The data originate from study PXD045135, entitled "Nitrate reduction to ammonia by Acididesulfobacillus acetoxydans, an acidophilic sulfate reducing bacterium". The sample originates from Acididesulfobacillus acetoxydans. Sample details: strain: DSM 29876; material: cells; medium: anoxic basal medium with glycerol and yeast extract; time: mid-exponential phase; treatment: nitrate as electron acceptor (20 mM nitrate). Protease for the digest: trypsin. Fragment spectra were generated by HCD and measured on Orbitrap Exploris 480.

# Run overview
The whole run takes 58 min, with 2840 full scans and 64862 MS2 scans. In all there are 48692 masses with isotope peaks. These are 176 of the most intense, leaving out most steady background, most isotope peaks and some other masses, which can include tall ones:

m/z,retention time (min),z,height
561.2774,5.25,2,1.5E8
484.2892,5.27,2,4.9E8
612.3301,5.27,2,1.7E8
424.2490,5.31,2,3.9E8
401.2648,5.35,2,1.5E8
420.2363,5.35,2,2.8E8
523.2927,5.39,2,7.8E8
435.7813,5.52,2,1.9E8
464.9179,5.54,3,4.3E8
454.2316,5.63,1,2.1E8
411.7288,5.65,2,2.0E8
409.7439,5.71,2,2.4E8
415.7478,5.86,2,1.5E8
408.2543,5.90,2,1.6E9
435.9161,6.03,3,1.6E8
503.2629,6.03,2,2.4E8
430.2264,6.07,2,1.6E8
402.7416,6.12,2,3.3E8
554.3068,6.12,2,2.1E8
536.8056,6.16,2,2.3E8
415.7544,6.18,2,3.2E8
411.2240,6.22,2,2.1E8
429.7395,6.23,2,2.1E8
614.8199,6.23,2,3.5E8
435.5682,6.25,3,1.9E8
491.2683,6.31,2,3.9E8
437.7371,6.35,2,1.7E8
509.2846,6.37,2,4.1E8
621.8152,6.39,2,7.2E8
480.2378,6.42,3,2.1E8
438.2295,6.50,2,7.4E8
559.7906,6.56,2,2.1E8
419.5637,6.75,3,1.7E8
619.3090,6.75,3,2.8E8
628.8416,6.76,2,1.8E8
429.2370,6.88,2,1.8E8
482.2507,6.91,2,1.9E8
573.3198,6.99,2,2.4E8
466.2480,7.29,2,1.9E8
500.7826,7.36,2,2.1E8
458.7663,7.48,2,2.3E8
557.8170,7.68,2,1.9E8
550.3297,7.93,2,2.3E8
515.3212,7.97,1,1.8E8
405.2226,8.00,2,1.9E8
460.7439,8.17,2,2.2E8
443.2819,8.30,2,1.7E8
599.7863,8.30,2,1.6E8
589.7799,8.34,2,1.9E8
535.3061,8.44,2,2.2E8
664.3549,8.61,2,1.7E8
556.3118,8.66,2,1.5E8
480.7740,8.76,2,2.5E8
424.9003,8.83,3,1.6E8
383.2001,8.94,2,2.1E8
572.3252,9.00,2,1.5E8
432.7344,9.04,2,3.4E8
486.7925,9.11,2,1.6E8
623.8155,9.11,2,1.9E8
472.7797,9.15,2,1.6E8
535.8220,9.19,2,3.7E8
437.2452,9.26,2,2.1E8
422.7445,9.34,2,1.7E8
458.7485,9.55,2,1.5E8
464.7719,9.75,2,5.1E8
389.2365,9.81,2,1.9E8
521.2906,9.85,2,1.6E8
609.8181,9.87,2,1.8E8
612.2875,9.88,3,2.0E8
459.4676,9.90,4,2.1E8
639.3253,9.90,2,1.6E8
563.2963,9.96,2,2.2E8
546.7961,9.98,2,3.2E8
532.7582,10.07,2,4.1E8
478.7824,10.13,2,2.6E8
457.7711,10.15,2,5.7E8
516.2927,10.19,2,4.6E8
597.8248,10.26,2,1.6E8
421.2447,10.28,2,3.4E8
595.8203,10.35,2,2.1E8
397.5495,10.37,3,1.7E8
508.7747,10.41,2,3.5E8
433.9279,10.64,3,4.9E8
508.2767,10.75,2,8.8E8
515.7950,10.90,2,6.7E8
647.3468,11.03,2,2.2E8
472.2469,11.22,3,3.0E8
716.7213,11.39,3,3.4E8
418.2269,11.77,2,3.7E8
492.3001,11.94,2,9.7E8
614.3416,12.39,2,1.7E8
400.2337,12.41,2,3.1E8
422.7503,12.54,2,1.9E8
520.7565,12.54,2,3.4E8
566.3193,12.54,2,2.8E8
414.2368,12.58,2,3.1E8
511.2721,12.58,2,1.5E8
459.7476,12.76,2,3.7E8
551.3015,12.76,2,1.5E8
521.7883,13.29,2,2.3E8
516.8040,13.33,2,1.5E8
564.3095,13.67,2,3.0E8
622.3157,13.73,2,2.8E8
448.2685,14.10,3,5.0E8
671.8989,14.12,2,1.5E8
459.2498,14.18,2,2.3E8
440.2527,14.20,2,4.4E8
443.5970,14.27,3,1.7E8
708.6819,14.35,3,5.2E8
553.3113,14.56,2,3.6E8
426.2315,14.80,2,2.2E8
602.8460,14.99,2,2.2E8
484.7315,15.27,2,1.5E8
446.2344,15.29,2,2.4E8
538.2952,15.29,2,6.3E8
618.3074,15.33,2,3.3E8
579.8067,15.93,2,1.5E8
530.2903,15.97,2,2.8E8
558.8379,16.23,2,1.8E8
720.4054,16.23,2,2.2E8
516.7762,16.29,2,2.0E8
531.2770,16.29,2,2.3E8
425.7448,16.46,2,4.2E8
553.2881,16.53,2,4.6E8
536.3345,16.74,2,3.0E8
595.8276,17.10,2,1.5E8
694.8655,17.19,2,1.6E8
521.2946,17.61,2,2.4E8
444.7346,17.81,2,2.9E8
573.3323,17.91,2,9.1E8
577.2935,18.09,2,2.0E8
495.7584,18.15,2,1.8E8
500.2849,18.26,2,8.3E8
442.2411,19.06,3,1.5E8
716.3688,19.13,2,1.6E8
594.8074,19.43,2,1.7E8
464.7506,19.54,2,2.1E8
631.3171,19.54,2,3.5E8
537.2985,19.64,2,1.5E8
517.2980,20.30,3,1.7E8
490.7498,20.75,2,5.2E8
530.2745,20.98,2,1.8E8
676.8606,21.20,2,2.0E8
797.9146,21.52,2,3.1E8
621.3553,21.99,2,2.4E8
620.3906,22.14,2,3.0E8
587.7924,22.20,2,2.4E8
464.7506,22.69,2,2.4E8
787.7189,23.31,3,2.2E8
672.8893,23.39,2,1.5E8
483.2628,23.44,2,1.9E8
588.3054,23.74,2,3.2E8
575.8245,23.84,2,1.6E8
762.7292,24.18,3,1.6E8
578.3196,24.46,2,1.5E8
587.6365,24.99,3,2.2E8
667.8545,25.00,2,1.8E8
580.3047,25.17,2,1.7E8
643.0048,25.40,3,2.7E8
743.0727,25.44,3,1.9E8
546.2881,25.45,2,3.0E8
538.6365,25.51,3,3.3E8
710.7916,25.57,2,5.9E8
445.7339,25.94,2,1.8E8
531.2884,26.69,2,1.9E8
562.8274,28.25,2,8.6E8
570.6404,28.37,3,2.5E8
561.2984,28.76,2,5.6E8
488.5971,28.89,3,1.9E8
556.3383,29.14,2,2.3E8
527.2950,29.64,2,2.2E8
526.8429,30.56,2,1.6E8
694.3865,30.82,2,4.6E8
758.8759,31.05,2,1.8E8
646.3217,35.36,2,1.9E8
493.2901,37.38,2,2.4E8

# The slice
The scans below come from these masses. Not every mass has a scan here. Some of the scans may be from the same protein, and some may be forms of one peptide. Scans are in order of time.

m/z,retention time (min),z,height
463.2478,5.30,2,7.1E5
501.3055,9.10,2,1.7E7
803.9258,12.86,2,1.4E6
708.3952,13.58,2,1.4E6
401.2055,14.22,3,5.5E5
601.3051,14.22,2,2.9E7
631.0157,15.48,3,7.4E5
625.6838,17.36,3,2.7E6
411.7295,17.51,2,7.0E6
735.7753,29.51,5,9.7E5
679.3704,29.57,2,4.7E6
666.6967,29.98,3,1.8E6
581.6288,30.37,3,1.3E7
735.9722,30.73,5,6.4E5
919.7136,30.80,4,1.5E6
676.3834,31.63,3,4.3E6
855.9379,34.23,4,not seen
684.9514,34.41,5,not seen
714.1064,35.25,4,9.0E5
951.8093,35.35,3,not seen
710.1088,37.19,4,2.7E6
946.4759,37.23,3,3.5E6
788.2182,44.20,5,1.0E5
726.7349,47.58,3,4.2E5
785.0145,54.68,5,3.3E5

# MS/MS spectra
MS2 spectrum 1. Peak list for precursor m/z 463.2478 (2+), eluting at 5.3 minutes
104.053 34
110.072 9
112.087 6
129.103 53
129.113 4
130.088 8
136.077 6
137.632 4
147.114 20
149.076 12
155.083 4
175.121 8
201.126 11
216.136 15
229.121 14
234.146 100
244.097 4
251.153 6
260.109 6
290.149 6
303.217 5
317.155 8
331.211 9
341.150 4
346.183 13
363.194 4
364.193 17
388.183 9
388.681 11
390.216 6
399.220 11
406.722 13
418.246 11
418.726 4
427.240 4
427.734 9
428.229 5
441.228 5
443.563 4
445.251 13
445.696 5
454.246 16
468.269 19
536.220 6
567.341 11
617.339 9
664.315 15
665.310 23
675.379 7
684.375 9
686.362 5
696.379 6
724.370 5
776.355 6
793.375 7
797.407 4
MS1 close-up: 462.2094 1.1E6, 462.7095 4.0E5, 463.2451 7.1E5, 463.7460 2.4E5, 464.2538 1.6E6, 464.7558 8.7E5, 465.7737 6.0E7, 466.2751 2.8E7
Fragment assignments: 175.121: y1 +R, 331.211: y3 +GV, 468.269: y4 +H, 567.341: y5 +V, 696.379: y6 +E, 399.220: y7(2+) +T, 427.734: y8(2+) +G, 390.216: y7-18(2+), 418.726: y8-18(2+), 341.150: b4-18, 454.246: prec-18(2+), 110.072: immonium H, 112.087: immonium R-17
Ranking: {"AGTEVHGVR": 0.99}
From: Succinate-CoA ligase (ADP-forming) (DEACI_2823, A0A8S0W4H0)

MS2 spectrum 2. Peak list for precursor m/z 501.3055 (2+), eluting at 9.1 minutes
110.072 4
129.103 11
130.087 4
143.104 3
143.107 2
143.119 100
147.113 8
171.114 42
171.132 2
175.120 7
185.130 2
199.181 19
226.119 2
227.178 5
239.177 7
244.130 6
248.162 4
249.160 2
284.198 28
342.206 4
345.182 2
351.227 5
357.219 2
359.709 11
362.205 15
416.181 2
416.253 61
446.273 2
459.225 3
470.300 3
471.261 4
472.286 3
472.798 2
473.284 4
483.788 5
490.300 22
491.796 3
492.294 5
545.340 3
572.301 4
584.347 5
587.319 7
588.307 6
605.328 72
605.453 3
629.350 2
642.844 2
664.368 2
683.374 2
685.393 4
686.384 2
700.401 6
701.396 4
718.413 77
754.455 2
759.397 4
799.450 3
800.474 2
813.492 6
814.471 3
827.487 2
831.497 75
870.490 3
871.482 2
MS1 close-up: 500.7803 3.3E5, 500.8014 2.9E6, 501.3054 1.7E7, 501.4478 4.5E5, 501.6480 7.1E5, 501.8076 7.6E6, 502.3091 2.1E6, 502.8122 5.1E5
Fragment assignments: 147.113: y1 +K, 248.162: y2 +T, 362.205: y3 +N, 490.300: y4 +K, 605.328: y5 +D, 718.413: y6 +I, 359.709: y6(2+), 831.497: y7 +L, 416.253: y7(2+), 472.798: y8(2+) +I, 171.114: b2 +GI, 284.198: b3 +L, 754.455: b7, 129.103: y1-18, 130.087: y1-17, 345.182: y3-17, 472.286: y4-18, 587.319: y5-18, 588.307: y5-17, 700.401: y6-18, 813.492: y7-18, 814.471: y7-17, 143.119: a2, 199.181: IL-28 internal, 227.178: IL internal, 244.130: DK internal, 342.206: LID internal, 459.225: DKNT internal, 470.300: LIDK internal, 471.261: IDKN internal
Ranking: {"GILIDKNTK": 0.99}
From: Succinate-CoA ligase (ADP-forming) (DEACI_2823, A0A8S0W4H0)

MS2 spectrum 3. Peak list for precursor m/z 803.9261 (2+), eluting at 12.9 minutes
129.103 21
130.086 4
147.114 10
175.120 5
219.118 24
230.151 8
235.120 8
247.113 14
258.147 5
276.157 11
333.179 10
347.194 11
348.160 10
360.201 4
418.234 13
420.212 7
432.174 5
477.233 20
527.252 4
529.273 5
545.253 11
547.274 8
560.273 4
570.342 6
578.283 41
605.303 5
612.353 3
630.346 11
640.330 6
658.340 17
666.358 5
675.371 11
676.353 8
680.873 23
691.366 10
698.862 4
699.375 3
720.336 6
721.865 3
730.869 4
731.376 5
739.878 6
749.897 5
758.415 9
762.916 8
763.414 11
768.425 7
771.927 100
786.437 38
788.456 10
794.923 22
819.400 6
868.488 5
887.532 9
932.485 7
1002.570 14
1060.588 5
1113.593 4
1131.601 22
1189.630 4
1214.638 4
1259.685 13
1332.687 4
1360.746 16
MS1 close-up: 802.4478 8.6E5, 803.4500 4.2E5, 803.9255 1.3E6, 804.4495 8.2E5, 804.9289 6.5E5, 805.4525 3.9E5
Fragment assignments: 147.114: y1 +K, 276.157: y2 +E, 347.194: y3 +A, 418.234: y4 +A, 547.274: y5 +E, 675.371: y6 +K, 788.456: y7 +L, 887.532: y8 +V, 1002.570: y9 +D, 1131.601: y10 +E, 1259.685: y11 +K, 630.346: y11(2+), 1360.746: y12 +T, 680.873: y12(2+), 247.113: b2 +M[Oxidation]V, 348.160: b3 +T, 605.303: b5 +KE, 720.336: b6 +D, 819.400: b7 +V, 932.485: b8 +L, 1060.588: b9 +K, 1189.630: b10 +E, 666.358: b12(2+) +AA, 730.869: b13(2+) +E, 129.103: y1-18, 130.086: y1-17, 258.147: y2-18, 529.273: y5-18, 658.340: y6-17, 1113.593: y10-18, 868.488: b8-64, 721.865: b13-18(2+), 219.118: a2, 771.927: prec-64(2+), 794.923: prec-18(2+), 230.151: TK internal, 731.376: b13(2+) 13C
Ranking: {"M[Oxidation]VTKEDVLKEAAEK": 0.99}
From: Glutamine synthetase (DEACI_1897, A0A8S0VWU5)

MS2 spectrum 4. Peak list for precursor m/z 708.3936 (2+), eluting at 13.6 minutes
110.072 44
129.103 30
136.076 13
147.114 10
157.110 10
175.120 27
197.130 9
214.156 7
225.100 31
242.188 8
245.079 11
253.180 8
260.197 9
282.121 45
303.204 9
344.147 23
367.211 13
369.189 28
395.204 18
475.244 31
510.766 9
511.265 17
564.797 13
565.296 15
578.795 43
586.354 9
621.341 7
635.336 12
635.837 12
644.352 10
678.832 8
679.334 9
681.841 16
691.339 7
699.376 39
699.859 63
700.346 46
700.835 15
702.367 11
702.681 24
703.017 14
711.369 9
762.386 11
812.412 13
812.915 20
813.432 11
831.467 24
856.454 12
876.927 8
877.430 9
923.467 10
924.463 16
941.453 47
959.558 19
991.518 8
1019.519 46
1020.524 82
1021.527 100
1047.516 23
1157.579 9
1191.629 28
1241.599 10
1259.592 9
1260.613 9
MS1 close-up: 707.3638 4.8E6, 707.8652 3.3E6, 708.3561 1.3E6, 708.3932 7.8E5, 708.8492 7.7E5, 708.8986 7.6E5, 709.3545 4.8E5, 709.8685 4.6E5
Fragment assignments: 147.114: y1 +K, 303.204: y3 +GV, 831.467: y8, 959.558: y9 +K, 586.354: y11(2+) +VL, 245.079: b2 +ED, 344.147: b3 +V, 856.454: b8, 635.336: b12(2+), 129.103: y1-18, 635.837: b12(2+) 13C
Ranking: {"EDVLKEAAEKGVK": 0.90}
From: Glutamine synthetase (DEACI_1897, A0A8S0VWU5)
Probable second peptide in the scan: RPDGIVGMDYHR/2 at m/z 708.35, with 175.120: y1, 369.189: b3, 475.244: y3, 941.453: b9, 1047.516: y9, 1259.592: y11

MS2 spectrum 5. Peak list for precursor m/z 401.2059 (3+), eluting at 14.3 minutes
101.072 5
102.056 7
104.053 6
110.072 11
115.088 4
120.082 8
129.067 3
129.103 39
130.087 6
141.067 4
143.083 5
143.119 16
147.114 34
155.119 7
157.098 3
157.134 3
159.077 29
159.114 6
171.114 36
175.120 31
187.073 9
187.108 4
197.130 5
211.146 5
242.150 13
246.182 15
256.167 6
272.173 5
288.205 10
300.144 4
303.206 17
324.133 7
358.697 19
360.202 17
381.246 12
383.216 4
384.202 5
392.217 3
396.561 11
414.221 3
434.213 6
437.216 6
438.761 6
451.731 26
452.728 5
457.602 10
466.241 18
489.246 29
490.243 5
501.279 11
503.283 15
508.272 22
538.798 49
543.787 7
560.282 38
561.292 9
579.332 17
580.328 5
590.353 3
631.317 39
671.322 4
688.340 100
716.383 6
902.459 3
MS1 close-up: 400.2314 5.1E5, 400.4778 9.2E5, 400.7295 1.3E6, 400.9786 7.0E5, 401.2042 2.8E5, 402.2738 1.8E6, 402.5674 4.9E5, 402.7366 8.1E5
Fragment assignments: 175.120: y1 +R, 466.241: y3 +YQ, 579.332: y4 +I, 716.383: y5 +H, 358.697: y5(2+), 902.459: y7 +GE, 451.731: y7(2+), 508.272: y8(2+) +L, 543.787: y9(2+) +A, 187.073: b2 +DA, 159.077: a2, 242.150: ALG internal, 324.133: GEH internal, 437.216: LGEH internal, 101.072: immonium Q, 102.056: immonium E, 110.072: immonium H
Ranking: {"DALGEHIYQR": 0.99}
From: Glutamine synthetase (DEACI_1897, A0A8S0VWU5)

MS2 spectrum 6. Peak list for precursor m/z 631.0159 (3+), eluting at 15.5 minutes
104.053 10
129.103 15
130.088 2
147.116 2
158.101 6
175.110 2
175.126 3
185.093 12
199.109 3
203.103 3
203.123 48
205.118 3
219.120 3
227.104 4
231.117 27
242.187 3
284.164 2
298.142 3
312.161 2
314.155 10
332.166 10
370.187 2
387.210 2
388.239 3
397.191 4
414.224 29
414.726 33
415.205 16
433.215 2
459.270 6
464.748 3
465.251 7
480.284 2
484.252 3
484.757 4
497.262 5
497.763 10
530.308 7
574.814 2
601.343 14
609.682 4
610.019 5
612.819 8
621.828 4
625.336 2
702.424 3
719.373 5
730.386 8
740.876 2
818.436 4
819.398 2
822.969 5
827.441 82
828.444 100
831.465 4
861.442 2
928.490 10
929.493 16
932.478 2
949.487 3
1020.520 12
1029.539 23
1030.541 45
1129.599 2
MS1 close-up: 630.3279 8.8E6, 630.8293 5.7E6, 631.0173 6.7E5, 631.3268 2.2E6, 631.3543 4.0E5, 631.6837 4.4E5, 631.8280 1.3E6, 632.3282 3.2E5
Relative to scan 3, this peptide measures about 284.19 Da heavier. Shared peaks include scan 3's b7, b8 and y1. Shifted by that mass, divided by the ion's charge: scan 3's y4 to 702.424 (y7 here), y5 to 831.465 (y8 here), y12(2+) to 822.969 (y15(2+) here).
Fragment assignments: 147.116: y1 +K, 702.424: y7, 831.465: y8 +E, 480.284: y9(2+) +K, 822.969: y15(2+), 819.398: b7, 932.478: b8 +L, 129.103: y1-18, 130.088: y1-17, 284.164: b3-64, 621.828: b11-18(2+), 219.120: a2, 609.682: prec-64(3+), 625.336: prec-17(3+), 104.053: immonium M, 610.019: prec-64(3+) 13C
Ranking: {"M[Oxidation]VTKEDVLKEAAEKGVK": 0.90}
From: Glutamine synthetase (DEACI_1897, A0A8S0VWU5)
Probable second peptide in the scan: MVTTPEAAAAAAR/2 at m/z 630.33, with 231.117: b2, 332.166: b3, 433.215: b4, 459.270: y5, 530.308: y6, 601.343: y7, 730.386: y8, 827.441: y9, 928.490: y10, 1029.539: y11

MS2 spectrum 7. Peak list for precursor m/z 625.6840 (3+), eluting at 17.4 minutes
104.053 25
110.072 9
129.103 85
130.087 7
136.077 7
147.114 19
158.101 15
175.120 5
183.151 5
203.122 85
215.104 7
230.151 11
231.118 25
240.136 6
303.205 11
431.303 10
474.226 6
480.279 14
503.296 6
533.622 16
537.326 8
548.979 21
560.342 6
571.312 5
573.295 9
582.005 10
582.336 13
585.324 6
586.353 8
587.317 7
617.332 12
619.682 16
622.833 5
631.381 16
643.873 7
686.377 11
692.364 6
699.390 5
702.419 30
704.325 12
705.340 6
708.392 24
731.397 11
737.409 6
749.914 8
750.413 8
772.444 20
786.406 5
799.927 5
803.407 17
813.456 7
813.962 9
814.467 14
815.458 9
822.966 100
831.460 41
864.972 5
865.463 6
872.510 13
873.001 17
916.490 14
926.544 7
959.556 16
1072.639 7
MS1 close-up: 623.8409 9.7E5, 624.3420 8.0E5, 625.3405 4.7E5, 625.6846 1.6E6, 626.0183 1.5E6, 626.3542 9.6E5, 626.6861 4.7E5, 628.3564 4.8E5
Against scan 6, this peptide measures about 16.00 Da lighter. Recurring here: that scan's y1, y7, y8, y9(2+) and y15(2+). Shifted by that mass: scan 6's b7 to 803.407, b8 to 916.490.
Fragment assignments: 147.114: y1 +K, 303.205: y3 +GV, 431.303: y4 +K, 560.342: y5 +E, 631.381: y6 +A, 702.419: y7 +A, 831.460: y8 +E, 959.556: y9 +K, 480.279: y9(2+), 1072.639: y10 +L, 586.353: y11(2+) +V, 643.873: y12(2+) +D, 708.392: y13(2+) +E, 772.444: y14(2+) +K, 822.966: y15(2+) +T, 548.979: y15(3+), 872.510: y16(2+) +V, 582.005: y16(3+), 231.118: b2 +MV, 704.325: b6, 803.407: b7 +V, 916.490: b8 +L, 587.317: b10(2+) +KE, 622.833: b11(2+) +A, 864.972: b16(2+), 129.103: y1-18, 130.087: y1-17, 813.456: y8-18, 699.390: y13-18(2+), 813.962: y15-18(2+), 203.122: a2, 619.682: prec-18(3+), 215.104: DV internal, 230.151: TK internal, 104.053: immonium M, 582.336: y16(3+) 13C, 814.467: y15-18(2+) 13C
Ranking: {"MVTKEDVLKEAAEKGVK": 0.99}
From: Glutamine synthetase (DEACI_1897, A0A8S0VWU5)

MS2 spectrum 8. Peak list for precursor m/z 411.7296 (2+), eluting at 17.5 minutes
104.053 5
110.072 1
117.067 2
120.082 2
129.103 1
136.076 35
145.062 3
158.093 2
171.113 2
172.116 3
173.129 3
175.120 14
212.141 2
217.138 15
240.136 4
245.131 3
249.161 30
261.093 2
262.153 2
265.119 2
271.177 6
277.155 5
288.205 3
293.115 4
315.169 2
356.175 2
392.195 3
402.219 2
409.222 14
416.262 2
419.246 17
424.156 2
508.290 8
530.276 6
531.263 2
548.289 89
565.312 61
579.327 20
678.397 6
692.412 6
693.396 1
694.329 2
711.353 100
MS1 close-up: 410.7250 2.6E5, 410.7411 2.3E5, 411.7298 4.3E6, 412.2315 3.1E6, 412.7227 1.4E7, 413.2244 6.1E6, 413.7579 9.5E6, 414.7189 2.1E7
Fragment assignments: 175.120: y1 +R, 262.153: y2 +S, 409.222: y3 +F, 508.290: y4 +V, 565.312: y5 +G, 678.397: y6 +I, 145.062: b2 +GS, 315.169: b4 +IG, 158.093: y1-17, 392.195: y3-17, 548.289: y5-17, 240.136: b3-18, 117.067: a2, 171.113: IG internal, 120.082: immonium F
Ranking: {"GSIGVFSR": 0.99}
From: Succinate-CoA ligase (ADP-forming) (DEACI_2823, A0A8S0W4H0)

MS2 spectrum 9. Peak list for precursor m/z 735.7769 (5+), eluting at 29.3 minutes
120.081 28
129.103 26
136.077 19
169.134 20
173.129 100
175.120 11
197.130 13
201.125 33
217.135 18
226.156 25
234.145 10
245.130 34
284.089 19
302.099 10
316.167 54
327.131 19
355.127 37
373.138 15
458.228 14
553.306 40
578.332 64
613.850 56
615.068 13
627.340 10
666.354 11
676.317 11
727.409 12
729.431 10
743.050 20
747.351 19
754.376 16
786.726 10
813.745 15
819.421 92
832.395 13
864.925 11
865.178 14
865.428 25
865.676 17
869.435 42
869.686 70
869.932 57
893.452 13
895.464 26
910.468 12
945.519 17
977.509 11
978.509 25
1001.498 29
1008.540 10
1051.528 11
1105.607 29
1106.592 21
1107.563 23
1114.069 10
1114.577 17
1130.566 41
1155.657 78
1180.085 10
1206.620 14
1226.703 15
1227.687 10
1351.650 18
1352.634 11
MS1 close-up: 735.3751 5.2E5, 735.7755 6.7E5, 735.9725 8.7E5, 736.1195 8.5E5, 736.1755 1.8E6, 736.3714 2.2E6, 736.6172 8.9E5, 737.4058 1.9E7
Fragment assignments: 234.145: y2 +SK, 910.468: y8, 747.351: y14(2+), 832.395: y16(2+) +GI, 1001.498: y19(2+) +PLQ, 1114.069: y21(2+) +PK, 743.050: y21(3+), 786.726: y22(3+) +M, 869.435: y24(3+) +TF, 201.125: b2 +TV, 129.103: y1-18, 893.452: y8-17, 1051.528: b10-18, 173.129: a2, 120.081: immonium F, 136.077: immonium Y, 1114.577: y21(2+) 13C
Ranking: {"TVAQQHGLYATFMPKPLQGINGSGMHSNQSLFSK": 0.90}
From: Glutamine synthetase (DEACI_1897, A0A8S0VWU5)
Probable second peptide in the scan: EGDALPVSAFSGREDGTFPLGTAAYEKR/4 at m/z 736.12, with 175.120: y1, 302.099: b3, 373.138: b4, 666.354: y5, 895.464: y8, 1105.607: y10

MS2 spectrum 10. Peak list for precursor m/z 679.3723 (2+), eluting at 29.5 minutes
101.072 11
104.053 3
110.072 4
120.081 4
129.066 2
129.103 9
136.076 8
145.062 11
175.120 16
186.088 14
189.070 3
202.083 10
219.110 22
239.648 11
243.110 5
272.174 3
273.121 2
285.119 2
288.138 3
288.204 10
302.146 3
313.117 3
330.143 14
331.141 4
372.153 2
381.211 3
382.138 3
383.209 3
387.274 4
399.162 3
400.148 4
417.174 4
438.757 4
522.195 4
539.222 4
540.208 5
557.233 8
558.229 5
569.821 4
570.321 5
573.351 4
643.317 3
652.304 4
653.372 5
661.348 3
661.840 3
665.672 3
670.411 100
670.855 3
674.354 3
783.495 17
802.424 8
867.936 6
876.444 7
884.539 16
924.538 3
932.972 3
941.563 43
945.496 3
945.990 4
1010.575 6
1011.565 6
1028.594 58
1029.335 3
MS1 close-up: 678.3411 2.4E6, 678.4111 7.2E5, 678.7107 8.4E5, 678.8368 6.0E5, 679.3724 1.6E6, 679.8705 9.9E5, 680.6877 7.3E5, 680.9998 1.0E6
Fragment assignments: 175.120: y1 +R, 288.204: y2 +L, 387.274: y3 +V, 573.351: y4 +W, 670.411: y5 +P, 783.495: y6 +I, 884.539: y7 +T, 941.563: y8 +G, 1028.594: y9 +S, 145.062: b2 +SG, 202.083: b3 +G, 330.143: b4 +Q, 417.174: b5 +S, 924.538: y8-17, 1010.575: y9-18, 1011.565: y9-17, 569.821: y10-18(2+), 570.321: y10-17(2+), 313.117: b4-17, 399.162: b5-18, 400.148: b5-17, 557.233: b7-18, 302.146: a4, 670.855: prec-17(2+), 186.088: GQ internal, 243.110: GGQ internal, 273.121: GQS internal, 383.209: PWV internal, 101.072: immonium Q
Ranking: {"SGGQSGTIPWVLR": 0.99}
From: Succinate-CoA ligase (ADP-forming) (DEACI_2823, A0A8S0W4H0)

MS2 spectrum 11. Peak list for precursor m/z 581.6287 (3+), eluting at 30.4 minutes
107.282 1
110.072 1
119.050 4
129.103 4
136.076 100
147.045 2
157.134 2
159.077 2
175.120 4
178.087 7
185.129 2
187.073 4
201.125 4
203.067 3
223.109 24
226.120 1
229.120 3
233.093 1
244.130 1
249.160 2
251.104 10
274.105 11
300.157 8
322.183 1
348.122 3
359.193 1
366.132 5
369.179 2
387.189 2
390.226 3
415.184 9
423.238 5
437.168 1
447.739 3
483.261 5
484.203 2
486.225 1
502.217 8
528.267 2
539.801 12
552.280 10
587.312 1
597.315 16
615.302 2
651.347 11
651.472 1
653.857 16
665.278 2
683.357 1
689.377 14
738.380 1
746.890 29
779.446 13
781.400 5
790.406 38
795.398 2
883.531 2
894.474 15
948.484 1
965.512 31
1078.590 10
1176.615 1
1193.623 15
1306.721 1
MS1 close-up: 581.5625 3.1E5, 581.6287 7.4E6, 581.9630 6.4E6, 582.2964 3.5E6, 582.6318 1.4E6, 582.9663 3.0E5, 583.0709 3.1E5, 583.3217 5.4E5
Fragment assignments: 175.120: y1 +R, 423.238: y3 +TF, 552.280: y4 +E, 651.347: y5 +V, 779.446: y6 +K, 390.226: y6(2+), 894.474: y7 +D, 447.739: y7(2+), 965.512: y8 +A, 483.261: y8(2+), 1078.590: y9 +I, 539.801: y9(2+), 1193.623: y10 +D, 597.315: y10(2+), 653.857: y11(2+) +L, 689.377: y12(2+) +A, 746.890: y13(2+) +D, 790.406: y14(2+) +S, 251.104: b2 +YS, 366.132: b3 +D, 437.168: b4 +A, 665.278: b6 +LD, 948.484: y8-17, 738.380: y13-17(2+), 781.400: y14-18(2+), 233.093: b2-18, 348.122: b3-18, 223.109: a2, 157.134: AL-28 internal, 159.077: DA-28 internal, 185.129: AL internal, 187.073: DA internal, 201.125: LD-28 internal, 203.067: SD internal, 229.120: LD internal, 244.130: DK internal, 274.105: SDA internal, 300.157: DAL internal, 387.189: SDAL internal, 415.184: DALD internal, 136.076: immonium Y
Ranking: {"YSDALDIADKVETFR": 0.99}
From: Glutamine synthetase (DEACI_1897, A0A8S0VWU5)

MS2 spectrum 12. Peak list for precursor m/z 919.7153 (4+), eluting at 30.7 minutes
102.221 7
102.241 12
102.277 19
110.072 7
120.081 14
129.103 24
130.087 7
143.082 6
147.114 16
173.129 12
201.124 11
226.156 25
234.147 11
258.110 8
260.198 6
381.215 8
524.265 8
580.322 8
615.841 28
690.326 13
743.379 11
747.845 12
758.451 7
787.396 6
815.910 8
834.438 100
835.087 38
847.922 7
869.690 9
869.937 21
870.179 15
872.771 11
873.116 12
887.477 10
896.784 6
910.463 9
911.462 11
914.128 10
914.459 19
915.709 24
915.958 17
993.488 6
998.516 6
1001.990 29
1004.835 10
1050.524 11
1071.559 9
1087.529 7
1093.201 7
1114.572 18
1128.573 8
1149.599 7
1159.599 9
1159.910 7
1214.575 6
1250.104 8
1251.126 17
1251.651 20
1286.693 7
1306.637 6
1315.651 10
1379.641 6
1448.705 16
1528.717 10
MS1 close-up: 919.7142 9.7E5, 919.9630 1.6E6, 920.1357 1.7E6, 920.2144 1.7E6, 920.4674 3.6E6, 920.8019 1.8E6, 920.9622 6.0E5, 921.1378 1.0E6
Relative to scan 9, the neutral mass is about 0.98 Da heavier. Shared peaks include scan 9's b2, y2 and y8. Shifted by that mass, divided by the ion's charge: scan 9's y14(2+) to 747.845, y19(2+) to 1001.990, y21(2+) to 1114.572, y21(3+) to 743.379.
Fragment assignments: 147.114: y1 +K, 234.147: y2 +S, 381.215: y3 +F, 910.463: y8, 524.265: y9(2+) +H, 1379.641: y13, 690.326: y13(2+), 747.845: y14(2+) +N[Deamidated], 1001.990: y19(2+), 1114.572: y21(2+) +PK, 743.379: y21(3+), 201.124: b2 +TV, 998.516: b9, 1448.705: b13, 129.103: y1-18, 130.087: y1-17, 1528.717: b14-17, 1306.637: b25-17(2+), 173.129: a2, 110.072: immonium H, 120.081: immonium F
Ranking: {"TVAQQHGLYATFMPKPLQGIN[Deamidated]GSGMHSNQSLFSK": 0.85, "anything else": 0.15}
From: Glutamine synthetase (DEACI_1897, A0A8S0VWU5)

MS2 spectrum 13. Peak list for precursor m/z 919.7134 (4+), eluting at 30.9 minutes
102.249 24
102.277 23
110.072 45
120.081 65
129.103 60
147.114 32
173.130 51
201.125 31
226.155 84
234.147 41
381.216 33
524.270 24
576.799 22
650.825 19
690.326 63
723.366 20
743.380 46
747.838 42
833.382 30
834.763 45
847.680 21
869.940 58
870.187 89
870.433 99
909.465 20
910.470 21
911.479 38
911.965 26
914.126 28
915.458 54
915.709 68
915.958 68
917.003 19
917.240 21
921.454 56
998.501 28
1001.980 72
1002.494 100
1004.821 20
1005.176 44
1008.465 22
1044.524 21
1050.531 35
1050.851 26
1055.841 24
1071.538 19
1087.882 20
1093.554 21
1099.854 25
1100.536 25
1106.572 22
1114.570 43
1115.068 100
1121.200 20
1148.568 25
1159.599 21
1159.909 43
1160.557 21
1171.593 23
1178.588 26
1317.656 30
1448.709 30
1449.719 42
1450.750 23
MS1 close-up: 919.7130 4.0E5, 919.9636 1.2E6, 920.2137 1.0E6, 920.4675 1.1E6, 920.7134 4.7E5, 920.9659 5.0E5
Same precursor as scan 12 and at about the same time. The peaks in common include scan 12's y3, y8, y9(2+), y13(2+), y14(2+), y19(2+), y21(2+) and y21(3+).
Fragment assignments: 147.114: y1 +K, 234.147: y2 +S, 381.216: y3 +F, 910.470: y8, 524.270: y9(2+) +H, 1178.588: y10 +M, 690.326: y13(2+) +GSG, 747.838: y14(2+) +N[Deamidated], 1001.980: y19(2+), 1114.570: y21(2+) +PK, 743.380: y21(3+), 201.125: b2 +TV, 998.501: b9, 1317.656: b12 +ATF, 1448.709: b13 +M, 129.103: y1-18, 1160.557: y10-18, 576.799: b11-18(2+), 650.825: b12-17(2+), 173.130: a2, 915.458: prec-17(4+), 110.072: immonium H, 120.081: immonium F, 915.709: prec-17(4+) 13C, 915.958: prec-17(4+) 13C2, 1115.068: y21(2+) 13C, 1449.719: b13 13C
Ranking: {"TVAQQHGLYATFMPKPLQGIN[Deamidated]GSGMHSNQSLFSK": 0.85, "anything else": 0.15}
From: Glutamine synthetase (DEACI_1897, A0A8S0VWU5)

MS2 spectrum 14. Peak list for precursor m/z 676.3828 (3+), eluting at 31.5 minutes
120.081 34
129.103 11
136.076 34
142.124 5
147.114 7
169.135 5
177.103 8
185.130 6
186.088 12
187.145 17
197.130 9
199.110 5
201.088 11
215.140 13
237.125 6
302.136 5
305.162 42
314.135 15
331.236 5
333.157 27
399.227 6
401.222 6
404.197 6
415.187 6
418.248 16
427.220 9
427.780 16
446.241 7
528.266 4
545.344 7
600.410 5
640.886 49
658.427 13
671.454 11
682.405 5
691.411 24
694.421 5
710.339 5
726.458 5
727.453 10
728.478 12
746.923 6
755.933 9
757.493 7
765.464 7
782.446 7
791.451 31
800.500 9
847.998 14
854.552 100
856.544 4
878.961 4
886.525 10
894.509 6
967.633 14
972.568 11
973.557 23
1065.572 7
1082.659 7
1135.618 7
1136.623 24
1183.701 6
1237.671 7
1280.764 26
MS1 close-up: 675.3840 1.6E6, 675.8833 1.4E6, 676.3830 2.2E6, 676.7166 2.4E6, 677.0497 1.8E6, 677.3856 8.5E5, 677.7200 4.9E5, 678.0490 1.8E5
Fragment assignments: 147.114: y1 +K, 545.344: y4 +LRE, 658.427: y5 +I, 757.493: y6 +V, 854.552: y7 +P, 427.780: y7(2+), 967.633: y8 +I, 1082.659: y9 +D, 1183.701: y10 +T, 1280.764: y11 +P, 640.886: y11(2+), 691.411: y12(2+) +T, 755.933: y13(2+) +E, 791.451: y14(2+) +A, 847.998: y15(2+) +I, 186.088: b3 +AGG, 333.157: b4 +F, 446.241: b5 +I, 129.103: y1-18, 682.405: y12-18(2+), 746.923: y13-18(2+), 782.446: y14-18(2+), 305.162: a4, 418.248: a5, 169.135: PV-28 internal, 185.130: IA internal, 197.130: PV internal, 199.110: TP internal, 201.088: AE internal, 302.136: AET internal, 314.135: PTD internal, 415.187: TPTD internal, 427.220: PTDI internal, 120.081: immonium F
Ranking: {"AGGFIAETPTDIPVILREK": 0.99}
From: Succinate-CoA ligase (ADP-forming) (DEACI_2823, A0A8S0W4H0)
Probable second peptide in the scan: KPLLGNAAEGNYEAVVALAK/3 at m/z 676.71, with 331.236: y3, 600.410: y6, 671.454: y7, 765.464: b8, 894.509: b9, 1065.572: b11

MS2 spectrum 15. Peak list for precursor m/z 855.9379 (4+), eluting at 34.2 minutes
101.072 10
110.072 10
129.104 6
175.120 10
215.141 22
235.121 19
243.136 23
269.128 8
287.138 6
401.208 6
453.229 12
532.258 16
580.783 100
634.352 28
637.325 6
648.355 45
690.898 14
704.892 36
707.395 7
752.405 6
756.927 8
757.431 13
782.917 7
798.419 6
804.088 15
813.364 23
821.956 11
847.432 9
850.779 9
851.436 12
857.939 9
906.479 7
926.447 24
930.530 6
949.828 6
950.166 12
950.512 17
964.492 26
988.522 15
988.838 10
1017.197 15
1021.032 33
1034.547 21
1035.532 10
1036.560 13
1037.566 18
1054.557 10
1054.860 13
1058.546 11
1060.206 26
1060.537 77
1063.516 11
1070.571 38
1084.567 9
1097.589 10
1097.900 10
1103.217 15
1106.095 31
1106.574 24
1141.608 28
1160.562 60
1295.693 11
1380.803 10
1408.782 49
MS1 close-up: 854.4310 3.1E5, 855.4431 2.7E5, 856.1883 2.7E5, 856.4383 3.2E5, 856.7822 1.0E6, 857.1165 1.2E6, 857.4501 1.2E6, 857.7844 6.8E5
Fragment assignments: 175.120: y1 +R, 707.395: y12(2+), 756.927: y13(2+) +V, 930.530: y16(2+) +TFV, 1036.560: y18(2+) +PD, 949.828: y24(3+), 1017.197: y26(3+) +SD, 1060.206: y27(3+) +E, 1103.217: y28(3+) +E, 243.136: b2 +IE, 215.141: a2, 851.436: prec-18(4+), 757.431: y13(2+) 13C, 950.166: y24(3+) 13C, 1060.537: y27(3+) 13C
Ranking: {"IEESDMYLRPDPDTFVVFPWRPKEGAVAR": 0.90}
From: Glutamine synthetase (DEACI_1897, A0A8S0VWU5)
Probable second peptide in the scan: GTQAAVLVDRFHIPHISTGDMFR/3 at m/z 856.78, with 287.138: b3, 453.229: y3, 813.364: y7, 926.447: y8, 1160.562: y10, 1295.693: b12, 1408.782: b13

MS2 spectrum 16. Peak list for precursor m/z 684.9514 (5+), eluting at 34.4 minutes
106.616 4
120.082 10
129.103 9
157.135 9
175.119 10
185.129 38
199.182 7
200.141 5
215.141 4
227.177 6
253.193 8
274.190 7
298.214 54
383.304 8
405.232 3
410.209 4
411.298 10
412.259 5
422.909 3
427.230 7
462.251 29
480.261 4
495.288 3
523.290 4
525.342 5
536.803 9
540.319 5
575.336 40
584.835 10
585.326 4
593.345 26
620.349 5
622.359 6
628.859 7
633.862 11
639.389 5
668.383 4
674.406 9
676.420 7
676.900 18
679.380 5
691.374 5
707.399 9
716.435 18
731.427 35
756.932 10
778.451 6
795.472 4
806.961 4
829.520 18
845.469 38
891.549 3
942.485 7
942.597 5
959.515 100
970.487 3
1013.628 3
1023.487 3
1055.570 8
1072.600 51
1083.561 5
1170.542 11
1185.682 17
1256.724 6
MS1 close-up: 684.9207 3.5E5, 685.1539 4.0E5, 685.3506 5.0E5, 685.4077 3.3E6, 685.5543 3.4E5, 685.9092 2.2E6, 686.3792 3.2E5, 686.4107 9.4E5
Same neutral mass as scan 15, in a different charge state and at about the same time. Recurring here: that scan's y1, y12(2+) and y13(2+).
Fragment assignments: 175.119: y1 +R, 585.326: y10(2+), 633.862: y11(2+) +P, 422.909: y11(3+), 707.399: y12(2+) +F, 756.932: y13(2+) +V, 691.374: y18(3+), 405.232: y8-18(2+), 215.141: a2, 120.082: immonium F
Ranking: {"IEESDMYLRPDPDTFVVFPWRPKEGAVAR": 0.60, "anything else": 0.40}
From: Glutamine synthetase (DEACI_1897, A0A8S0VWU5), if the peptide is right
Probable second peptide in the scan: IALLNNGVLGMVR/2 at m/z 685.41, with 185.129: b2, 274.190: y2, 298.214: b3, 411.298: b4, 462.251: y4, 525.342: b5, 575.336: y5, 639.389: b6, 674.406: y6, 731.427: y7, 795.472: b8, 845.469: y8, 959.515: y9, 1072.600: y10, 1185.682: y11, 1256.724: y12

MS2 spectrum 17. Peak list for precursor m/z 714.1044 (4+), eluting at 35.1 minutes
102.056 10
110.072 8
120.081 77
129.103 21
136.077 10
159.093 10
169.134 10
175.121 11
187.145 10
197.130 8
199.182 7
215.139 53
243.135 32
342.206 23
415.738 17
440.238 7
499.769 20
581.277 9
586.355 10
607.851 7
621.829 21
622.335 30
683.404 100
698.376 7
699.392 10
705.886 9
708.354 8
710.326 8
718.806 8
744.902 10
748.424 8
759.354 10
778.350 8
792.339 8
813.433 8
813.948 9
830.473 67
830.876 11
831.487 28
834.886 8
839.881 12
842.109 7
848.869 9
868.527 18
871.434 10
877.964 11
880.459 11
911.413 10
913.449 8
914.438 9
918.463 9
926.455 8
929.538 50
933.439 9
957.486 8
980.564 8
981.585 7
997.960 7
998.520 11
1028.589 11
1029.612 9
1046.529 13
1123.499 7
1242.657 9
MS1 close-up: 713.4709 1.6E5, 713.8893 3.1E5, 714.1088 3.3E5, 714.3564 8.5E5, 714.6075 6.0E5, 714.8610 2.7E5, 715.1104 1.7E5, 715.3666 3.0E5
Fragment assignments: 586.355: y4, 683.404: y5 +P, 342.206: y5(2+), 830.473: y6 +F, 415.738: y6(2+), 929.538: y7 +V, 744.902: y12(2+), 243.135: b2 +IE, 839.881: b14(2+), 129.103: y1-18, 813.433: y6-17, 830.876: b14-18(2+), 215.139: a2, 102.056: immonium E, 120.081: immonium F, 136.077: immonium Y, 159.093: immonium W
Ranking: {"IEESDM[Oxidation]YLRPDPDTFVVFPWRPK": 0.90}
From: Glutamine synthetase (DEACI_1897, A0A8S0VWU5)

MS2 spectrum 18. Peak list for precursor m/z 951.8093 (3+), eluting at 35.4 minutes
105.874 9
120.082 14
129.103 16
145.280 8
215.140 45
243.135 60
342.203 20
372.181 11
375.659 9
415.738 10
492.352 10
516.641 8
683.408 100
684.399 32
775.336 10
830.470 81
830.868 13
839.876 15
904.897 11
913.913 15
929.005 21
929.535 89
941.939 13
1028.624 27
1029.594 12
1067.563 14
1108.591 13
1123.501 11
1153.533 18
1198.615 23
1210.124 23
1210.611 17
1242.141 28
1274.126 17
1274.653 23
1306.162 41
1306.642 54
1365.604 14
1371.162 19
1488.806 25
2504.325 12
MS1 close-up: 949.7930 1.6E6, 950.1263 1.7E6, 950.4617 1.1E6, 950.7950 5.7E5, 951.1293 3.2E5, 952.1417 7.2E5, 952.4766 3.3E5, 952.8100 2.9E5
Same neutral mass as scan 17, in a different charge state and at about the same time. The peaks in common include scan 17's b2, b14(2+), y5, y5(2+), y6, y6(2+) and y7.
Fragment assignments: 683.408: y5, 342.203: y5(2+), 830.470: y6 +F, 415.738: y6(2+), 929.535: y7 +V, 1028.624: y8 +V, 1488.806: y12, 929.005: y15(2+) +RPD, 1306.162: y21(2+), 243.135: b2 +IE, 372.181: b3 +E, 1153.533: b9, 1365.604: b11 +PD, 839.876: b14(2+) +PDT, 129.103: y1-18, 830.868: b14-18(2+), 904.897: b15-17(2+), 215.140: a2, 120.082: immonium F
Ranking: {"IEESDM[Oxidation]YLRPDPDTFVVFPWRPK": 0.90}
From: Glutamine synthetase (DEACI_1897, A0A8S0VWU5)

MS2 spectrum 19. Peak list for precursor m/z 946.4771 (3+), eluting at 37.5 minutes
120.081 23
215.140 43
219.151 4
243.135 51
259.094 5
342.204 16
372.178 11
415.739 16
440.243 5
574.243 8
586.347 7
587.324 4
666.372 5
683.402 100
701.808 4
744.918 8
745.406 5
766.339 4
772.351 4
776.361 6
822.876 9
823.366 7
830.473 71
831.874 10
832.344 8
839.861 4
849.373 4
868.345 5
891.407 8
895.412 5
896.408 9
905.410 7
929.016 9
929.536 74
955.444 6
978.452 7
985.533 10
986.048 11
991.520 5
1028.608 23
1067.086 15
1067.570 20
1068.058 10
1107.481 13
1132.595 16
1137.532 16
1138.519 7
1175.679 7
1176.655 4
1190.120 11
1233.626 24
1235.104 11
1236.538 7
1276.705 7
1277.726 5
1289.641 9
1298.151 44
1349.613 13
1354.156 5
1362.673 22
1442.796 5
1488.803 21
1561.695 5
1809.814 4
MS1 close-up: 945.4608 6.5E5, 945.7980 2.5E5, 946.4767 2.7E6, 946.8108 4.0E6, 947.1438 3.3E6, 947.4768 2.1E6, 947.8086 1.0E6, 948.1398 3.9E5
Compared with scan 17, the neutral mass is about 15.98 Da lighter. The peaks in common include scan 17's b2, y4, y5, y5(2+), y6, y6(2+) and y7. Shifted by that mass, divided by the ion's charge: scan 17's b14(2+) to 831.874.
Fragment assignments: 586.347: y4, 683.402: y5 +P, 342.204: y5(2+), 830.473: y6 +F, 415.739: y6(2+), 929.536: y7 +V, 1028.608: y8 +V, 1175.679: y9 +F, 1488.803: y12 +PDT, 985.533: y16(2+), 1067.086: y17(2+) +Y, 1132.595: y18(2+) +M, 1190.120: y19(2+) +D, 1233.626: y20(2+) +S, 1298.151: y21(2+) +E, 1362.673: y22(2+) +E, 243.135: b2 +IE, 372.178: b3 +E, 574.243: b5 +SD, 868.345: b7 +MY, 1137.532: b9 +LR, 1349.613: b11 +PD, 1561.695: b13 +PD, 831.874: b14(2+) +T, 1809.814: b15 +F, 905.410: b15(2+), 666.372: y5-17, 1289.641: y21-17(2+), 1354.156: y22-17(2+), 772.351: b13-18(2+), 822.876: b14-18(2+), 823.366: b14-17(2+), 896.408: b15-18(2+), 215.140: a2, 259.094: EE internal, 440.243: PWR internal, 120.081: immonium F
Ranking: {"IEESDMYLRPDPDTFVVFPWRPK": 0.99}
From: Glutamine synthetase (DEACI_1897, A0A8S0VWU5)

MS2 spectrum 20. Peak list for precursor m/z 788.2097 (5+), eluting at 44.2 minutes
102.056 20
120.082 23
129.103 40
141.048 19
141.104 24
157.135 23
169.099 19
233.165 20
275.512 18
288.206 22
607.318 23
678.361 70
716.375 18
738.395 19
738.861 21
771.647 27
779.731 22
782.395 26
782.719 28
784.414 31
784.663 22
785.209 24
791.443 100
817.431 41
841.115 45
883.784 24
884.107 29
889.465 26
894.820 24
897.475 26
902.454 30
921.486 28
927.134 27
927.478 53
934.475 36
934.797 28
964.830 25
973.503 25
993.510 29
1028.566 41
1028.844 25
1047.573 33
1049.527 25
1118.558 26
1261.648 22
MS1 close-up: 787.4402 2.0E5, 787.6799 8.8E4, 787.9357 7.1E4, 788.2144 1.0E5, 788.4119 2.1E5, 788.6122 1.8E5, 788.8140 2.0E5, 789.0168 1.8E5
Fragment assignments: 716.375: y5, 902.454: y7 +GE, 738.861: y12(2+), 883.784: y23(3+), 993.510: y26(3+) +SLE, 1049.527: y28(3+) +PA, 607.318: b6, 678.361: b7 +A, 791.443: b8 +L, 1028.566: b11-18, 157.135: a2, 102.056: immonium E
Ranking: {"LAHGIDALPASLEEALTELSKDSVM[Oxidation]KDALGEHIYQR": 0.60, "anything else": 0.40}
From: Glutamine synthetase (DEACI_1897, A0A8S0VWU5), if the peptide is right

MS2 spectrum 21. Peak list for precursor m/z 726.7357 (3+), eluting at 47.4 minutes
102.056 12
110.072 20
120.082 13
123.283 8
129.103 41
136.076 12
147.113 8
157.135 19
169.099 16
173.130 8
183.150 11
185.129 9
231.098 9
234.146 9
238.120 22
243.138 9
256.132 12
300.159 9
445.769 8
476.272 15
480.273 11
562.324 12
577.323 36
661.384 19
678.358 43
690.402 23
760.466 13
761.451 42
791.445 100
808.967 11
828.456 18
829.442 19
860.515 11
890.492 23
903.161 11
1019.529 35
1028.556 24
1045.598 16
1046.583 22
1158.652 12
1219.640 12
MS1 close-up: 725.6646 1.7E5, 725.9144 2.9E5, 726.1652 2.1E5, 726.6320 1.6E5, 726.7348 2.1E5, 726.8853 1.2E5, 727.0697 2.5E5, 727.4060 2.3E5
Fragment assignments: 147.113: y1 +K, 234.146: y2 +S, 476.272: y4 +EL, 577.323: y5 +T, 690.402: y6 +L, 761.451: y7 +A, 890.492: y8 +E, 1019.529: y9 +E, 1219.640: y11 +SL, 185.129: b2 +LA, 678.358: b7, 791.445: b8 +L, 480.273: b10(2+) +PA, 1046.583: b11 +S, 129.103: y1-18, 1028.556: b11-18, 157.135: a2, 169.099: PA internal, 231.098: TE internal, 238.120: PAS-18 internal, 256.132: PAS internal, 300.159: IDA internal, 102.056: immonium E, 110.072: immonium H
Ranking: {"LAHGIDALPASLEEALTELSK": 0.99}
From: Glutamine synthetase (DEACI_1897, A0A8S0VWU5)

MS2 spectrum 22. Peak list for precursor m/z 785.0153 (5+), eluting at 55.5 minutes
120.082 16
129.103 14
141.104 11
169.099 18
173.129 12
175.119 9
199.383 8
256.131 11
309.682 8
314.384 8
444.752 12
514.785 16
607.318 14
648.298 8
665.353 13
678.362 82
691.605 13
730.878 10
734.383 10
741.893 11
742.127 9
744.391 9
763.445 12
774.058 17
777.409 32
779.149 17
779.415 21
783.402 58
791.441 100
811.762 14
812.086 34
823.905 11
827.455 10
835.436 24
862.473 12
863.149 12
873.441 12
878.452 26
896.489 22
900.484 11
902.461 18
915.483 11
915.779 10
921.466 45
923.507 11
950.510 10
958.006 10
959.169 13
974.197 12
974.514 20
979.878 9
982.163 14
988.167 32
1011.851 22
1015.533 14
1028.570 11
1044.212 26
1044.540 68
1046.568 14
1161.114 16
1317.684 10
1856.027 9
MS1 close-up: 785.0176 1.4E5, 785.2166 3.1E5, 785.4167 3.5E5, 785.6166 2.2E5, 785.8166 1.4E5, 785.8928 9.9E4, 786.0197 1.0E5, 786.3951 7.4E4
Relative to scan 21, the neutral mass is about 1742.85 Da heavier. The peaks in common include that scan's b7, b8 and b11.
Fragment assignments: 175.119: y1 +R, 902.461: y7, 1015.533: y8 +L, 665.353: y11(2+) +KDA, 730.878: y12(2+) +M, 823.905: y14(2+) +SV, 774.058: y20(3+), 811.762: y21(3+) +L, 835.436: y22(3+) +A, 878.452: y23(3+) +E, 921.466: y24(3+) +E, 959.169: y25(3+) +L, 988.167: y26(3+) +S, 1011.851: y27(3+) +A, 1044.212: y28(3+) +P, 607.318: b6, 678.362: b7 +A, 791.441: b8 +L, 444.752: b9(2+) +P, 1046.568: b11 +AS, 1028.570: b11-18, 514.785: b11-18(2+), 763.445: a8, 141.104: PA-28 internal, 169.099: PA internal, 256.131: PAS internal, 1044.540: y28(3+) 13C
Ranking: {"LAHGIDALPASLEEALTELSKDSVMKDALGEHIYQR": 0.90}
From: Glutamine synthetase (DEACI_1897, A0A8S0VWU5)

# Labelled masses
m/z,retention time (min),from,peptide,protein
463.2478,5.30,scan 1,AGTEVHGVR,Succinate-CoA ligase (ADP-forming) (A0A8S0W4H0)
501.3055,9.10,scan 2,GILIDKNTK,Succinate-CoA ligase (ADP-forming) (A0A8S0W4H0)
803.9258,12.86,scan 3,M[Oxidation]VTKEDVLKEAAEK,Glutamine synthetase (A0A8S0VWU5)
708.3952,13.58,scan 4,EDVLKEAAEKGVK,Glutamine synthetase (A0A8S0VWU5)
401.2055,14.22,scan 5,DALGEHIYQR,Glutamine synthetase (A0A8S0VWU5)
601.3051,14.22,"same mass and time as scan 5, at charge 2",DALGEHIYQR,Glutamine synthetase (A0A8S0VWU5)
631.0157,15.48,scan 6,M[Oxidation]VTKEDVLKEAAEKGVK,Glutamine synthetase (A0A8S0VWU5)
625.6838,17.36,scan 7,MVTKEDVLKEAAEKGVK,Glutamine synthetase (A0A8S0VWU5)
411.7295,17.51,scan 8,GSIGVFSR,Succinate-CoA ligase (ADP-forming) (A0A8S0W4H0)
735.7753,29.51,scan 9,TVAQQHGLYATFMPKPLQGINGSGMHSNQSLFSK,Glutamine synthetase (A0A8S0VWU5)
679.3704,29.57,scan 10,SGGQSGTIPWVLR,Succinate-CoA ligase (ADP-forming) (A0A8S0W4H0)
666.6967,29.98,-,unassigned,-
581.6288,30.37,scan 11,YSDALDIADKVETFR,Glutamine synthetase (A0A8S0VWU5)
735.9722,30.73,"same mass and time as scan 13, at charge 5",TVAQQHGLYATFMPKPLQGIN[Deamidated]GSGMHSNQSLFSK,Glutamine synthetase (A0A8S0VWU5)
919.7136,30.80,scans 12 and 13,TVAQQHGLYATFMPKPLQGIN[Deamidated]GSGMHSNQSLFSK,Glutamine synthetase (A0A8S0VWU5)
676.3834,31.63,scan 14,AGGFIAETPTDIPVILREK,Succinate-CoA ligase (ADP-forming) (A0A8S0W4H0)
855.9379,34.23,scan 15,IEESDMYLRPDPDTFVVFPWRPKEGAVAR,Glutamine synthetase (A0A8S0VWU5)
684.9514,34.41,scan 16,IEESDMYLRPDPDTFVVFPWRPKEGAVAR (uncertain),"Glutamine synthetase (A0A8S0VWU5), if the peptide is right"
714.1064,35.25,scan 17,IEESDM[Oxidation]YLRPDPDTFVVFPWRPK,Glutamine synthetase (A0A8S0VWU5)
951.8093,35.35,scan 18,IEESDM[Oxidation]YLRPDPDTFVVFPWRPK,Glutamine synthetase (A0A8S0VWU5)
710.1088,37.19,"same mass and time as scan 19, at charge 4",IEESDMYLRPDPDTFVVFPWRPK,Glutamine synthetase (A0A8S0VWU5)
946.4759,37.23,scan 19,IEESDMYLRPDPDTFVVFPWRPK,Glutamine synthetase (A0A8S0VWU5)
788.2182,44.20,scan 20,LAHGIDALPASLEEALTELSKDSVM[Oxidation]KDALGEHIYQR (uncertain),"Glutamine synthetase (A0A8S0VWU5), if the peptide is right"
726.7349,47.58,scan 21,LAHGIDALPASLEEALTELSK,Glutamine synthetase (A0A8S0VWU5)
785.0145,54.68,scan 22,LAHGIDALPASLEEALTELSKDSVMKDALGEHIYQR,Glutamine synthetase (A0A8S0VWU5)

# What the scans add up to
- Scans 1, 2, 8, 10 and 14: 5 peptides of Succinate-CoA ligase (ADP-forming) (DEACI_2823, A0A8S0W4H0). These scans cover residues 2-10, 44-52, 153-173 and 277-295 of its 298 residues.
- Scans 3, 4, 5, 6, 7, 9, 11, 12, 13, 15, 17, 18, 19, 21 and 22: 10 peptides of Glutamine synthetase (DEACI_1897, A0A8S0VWU5). These scans cover residues 1-17, 61-89, 198-212, 217-250 and 378-413 of its 441 residues. Scans 16 and 20 may belong here too.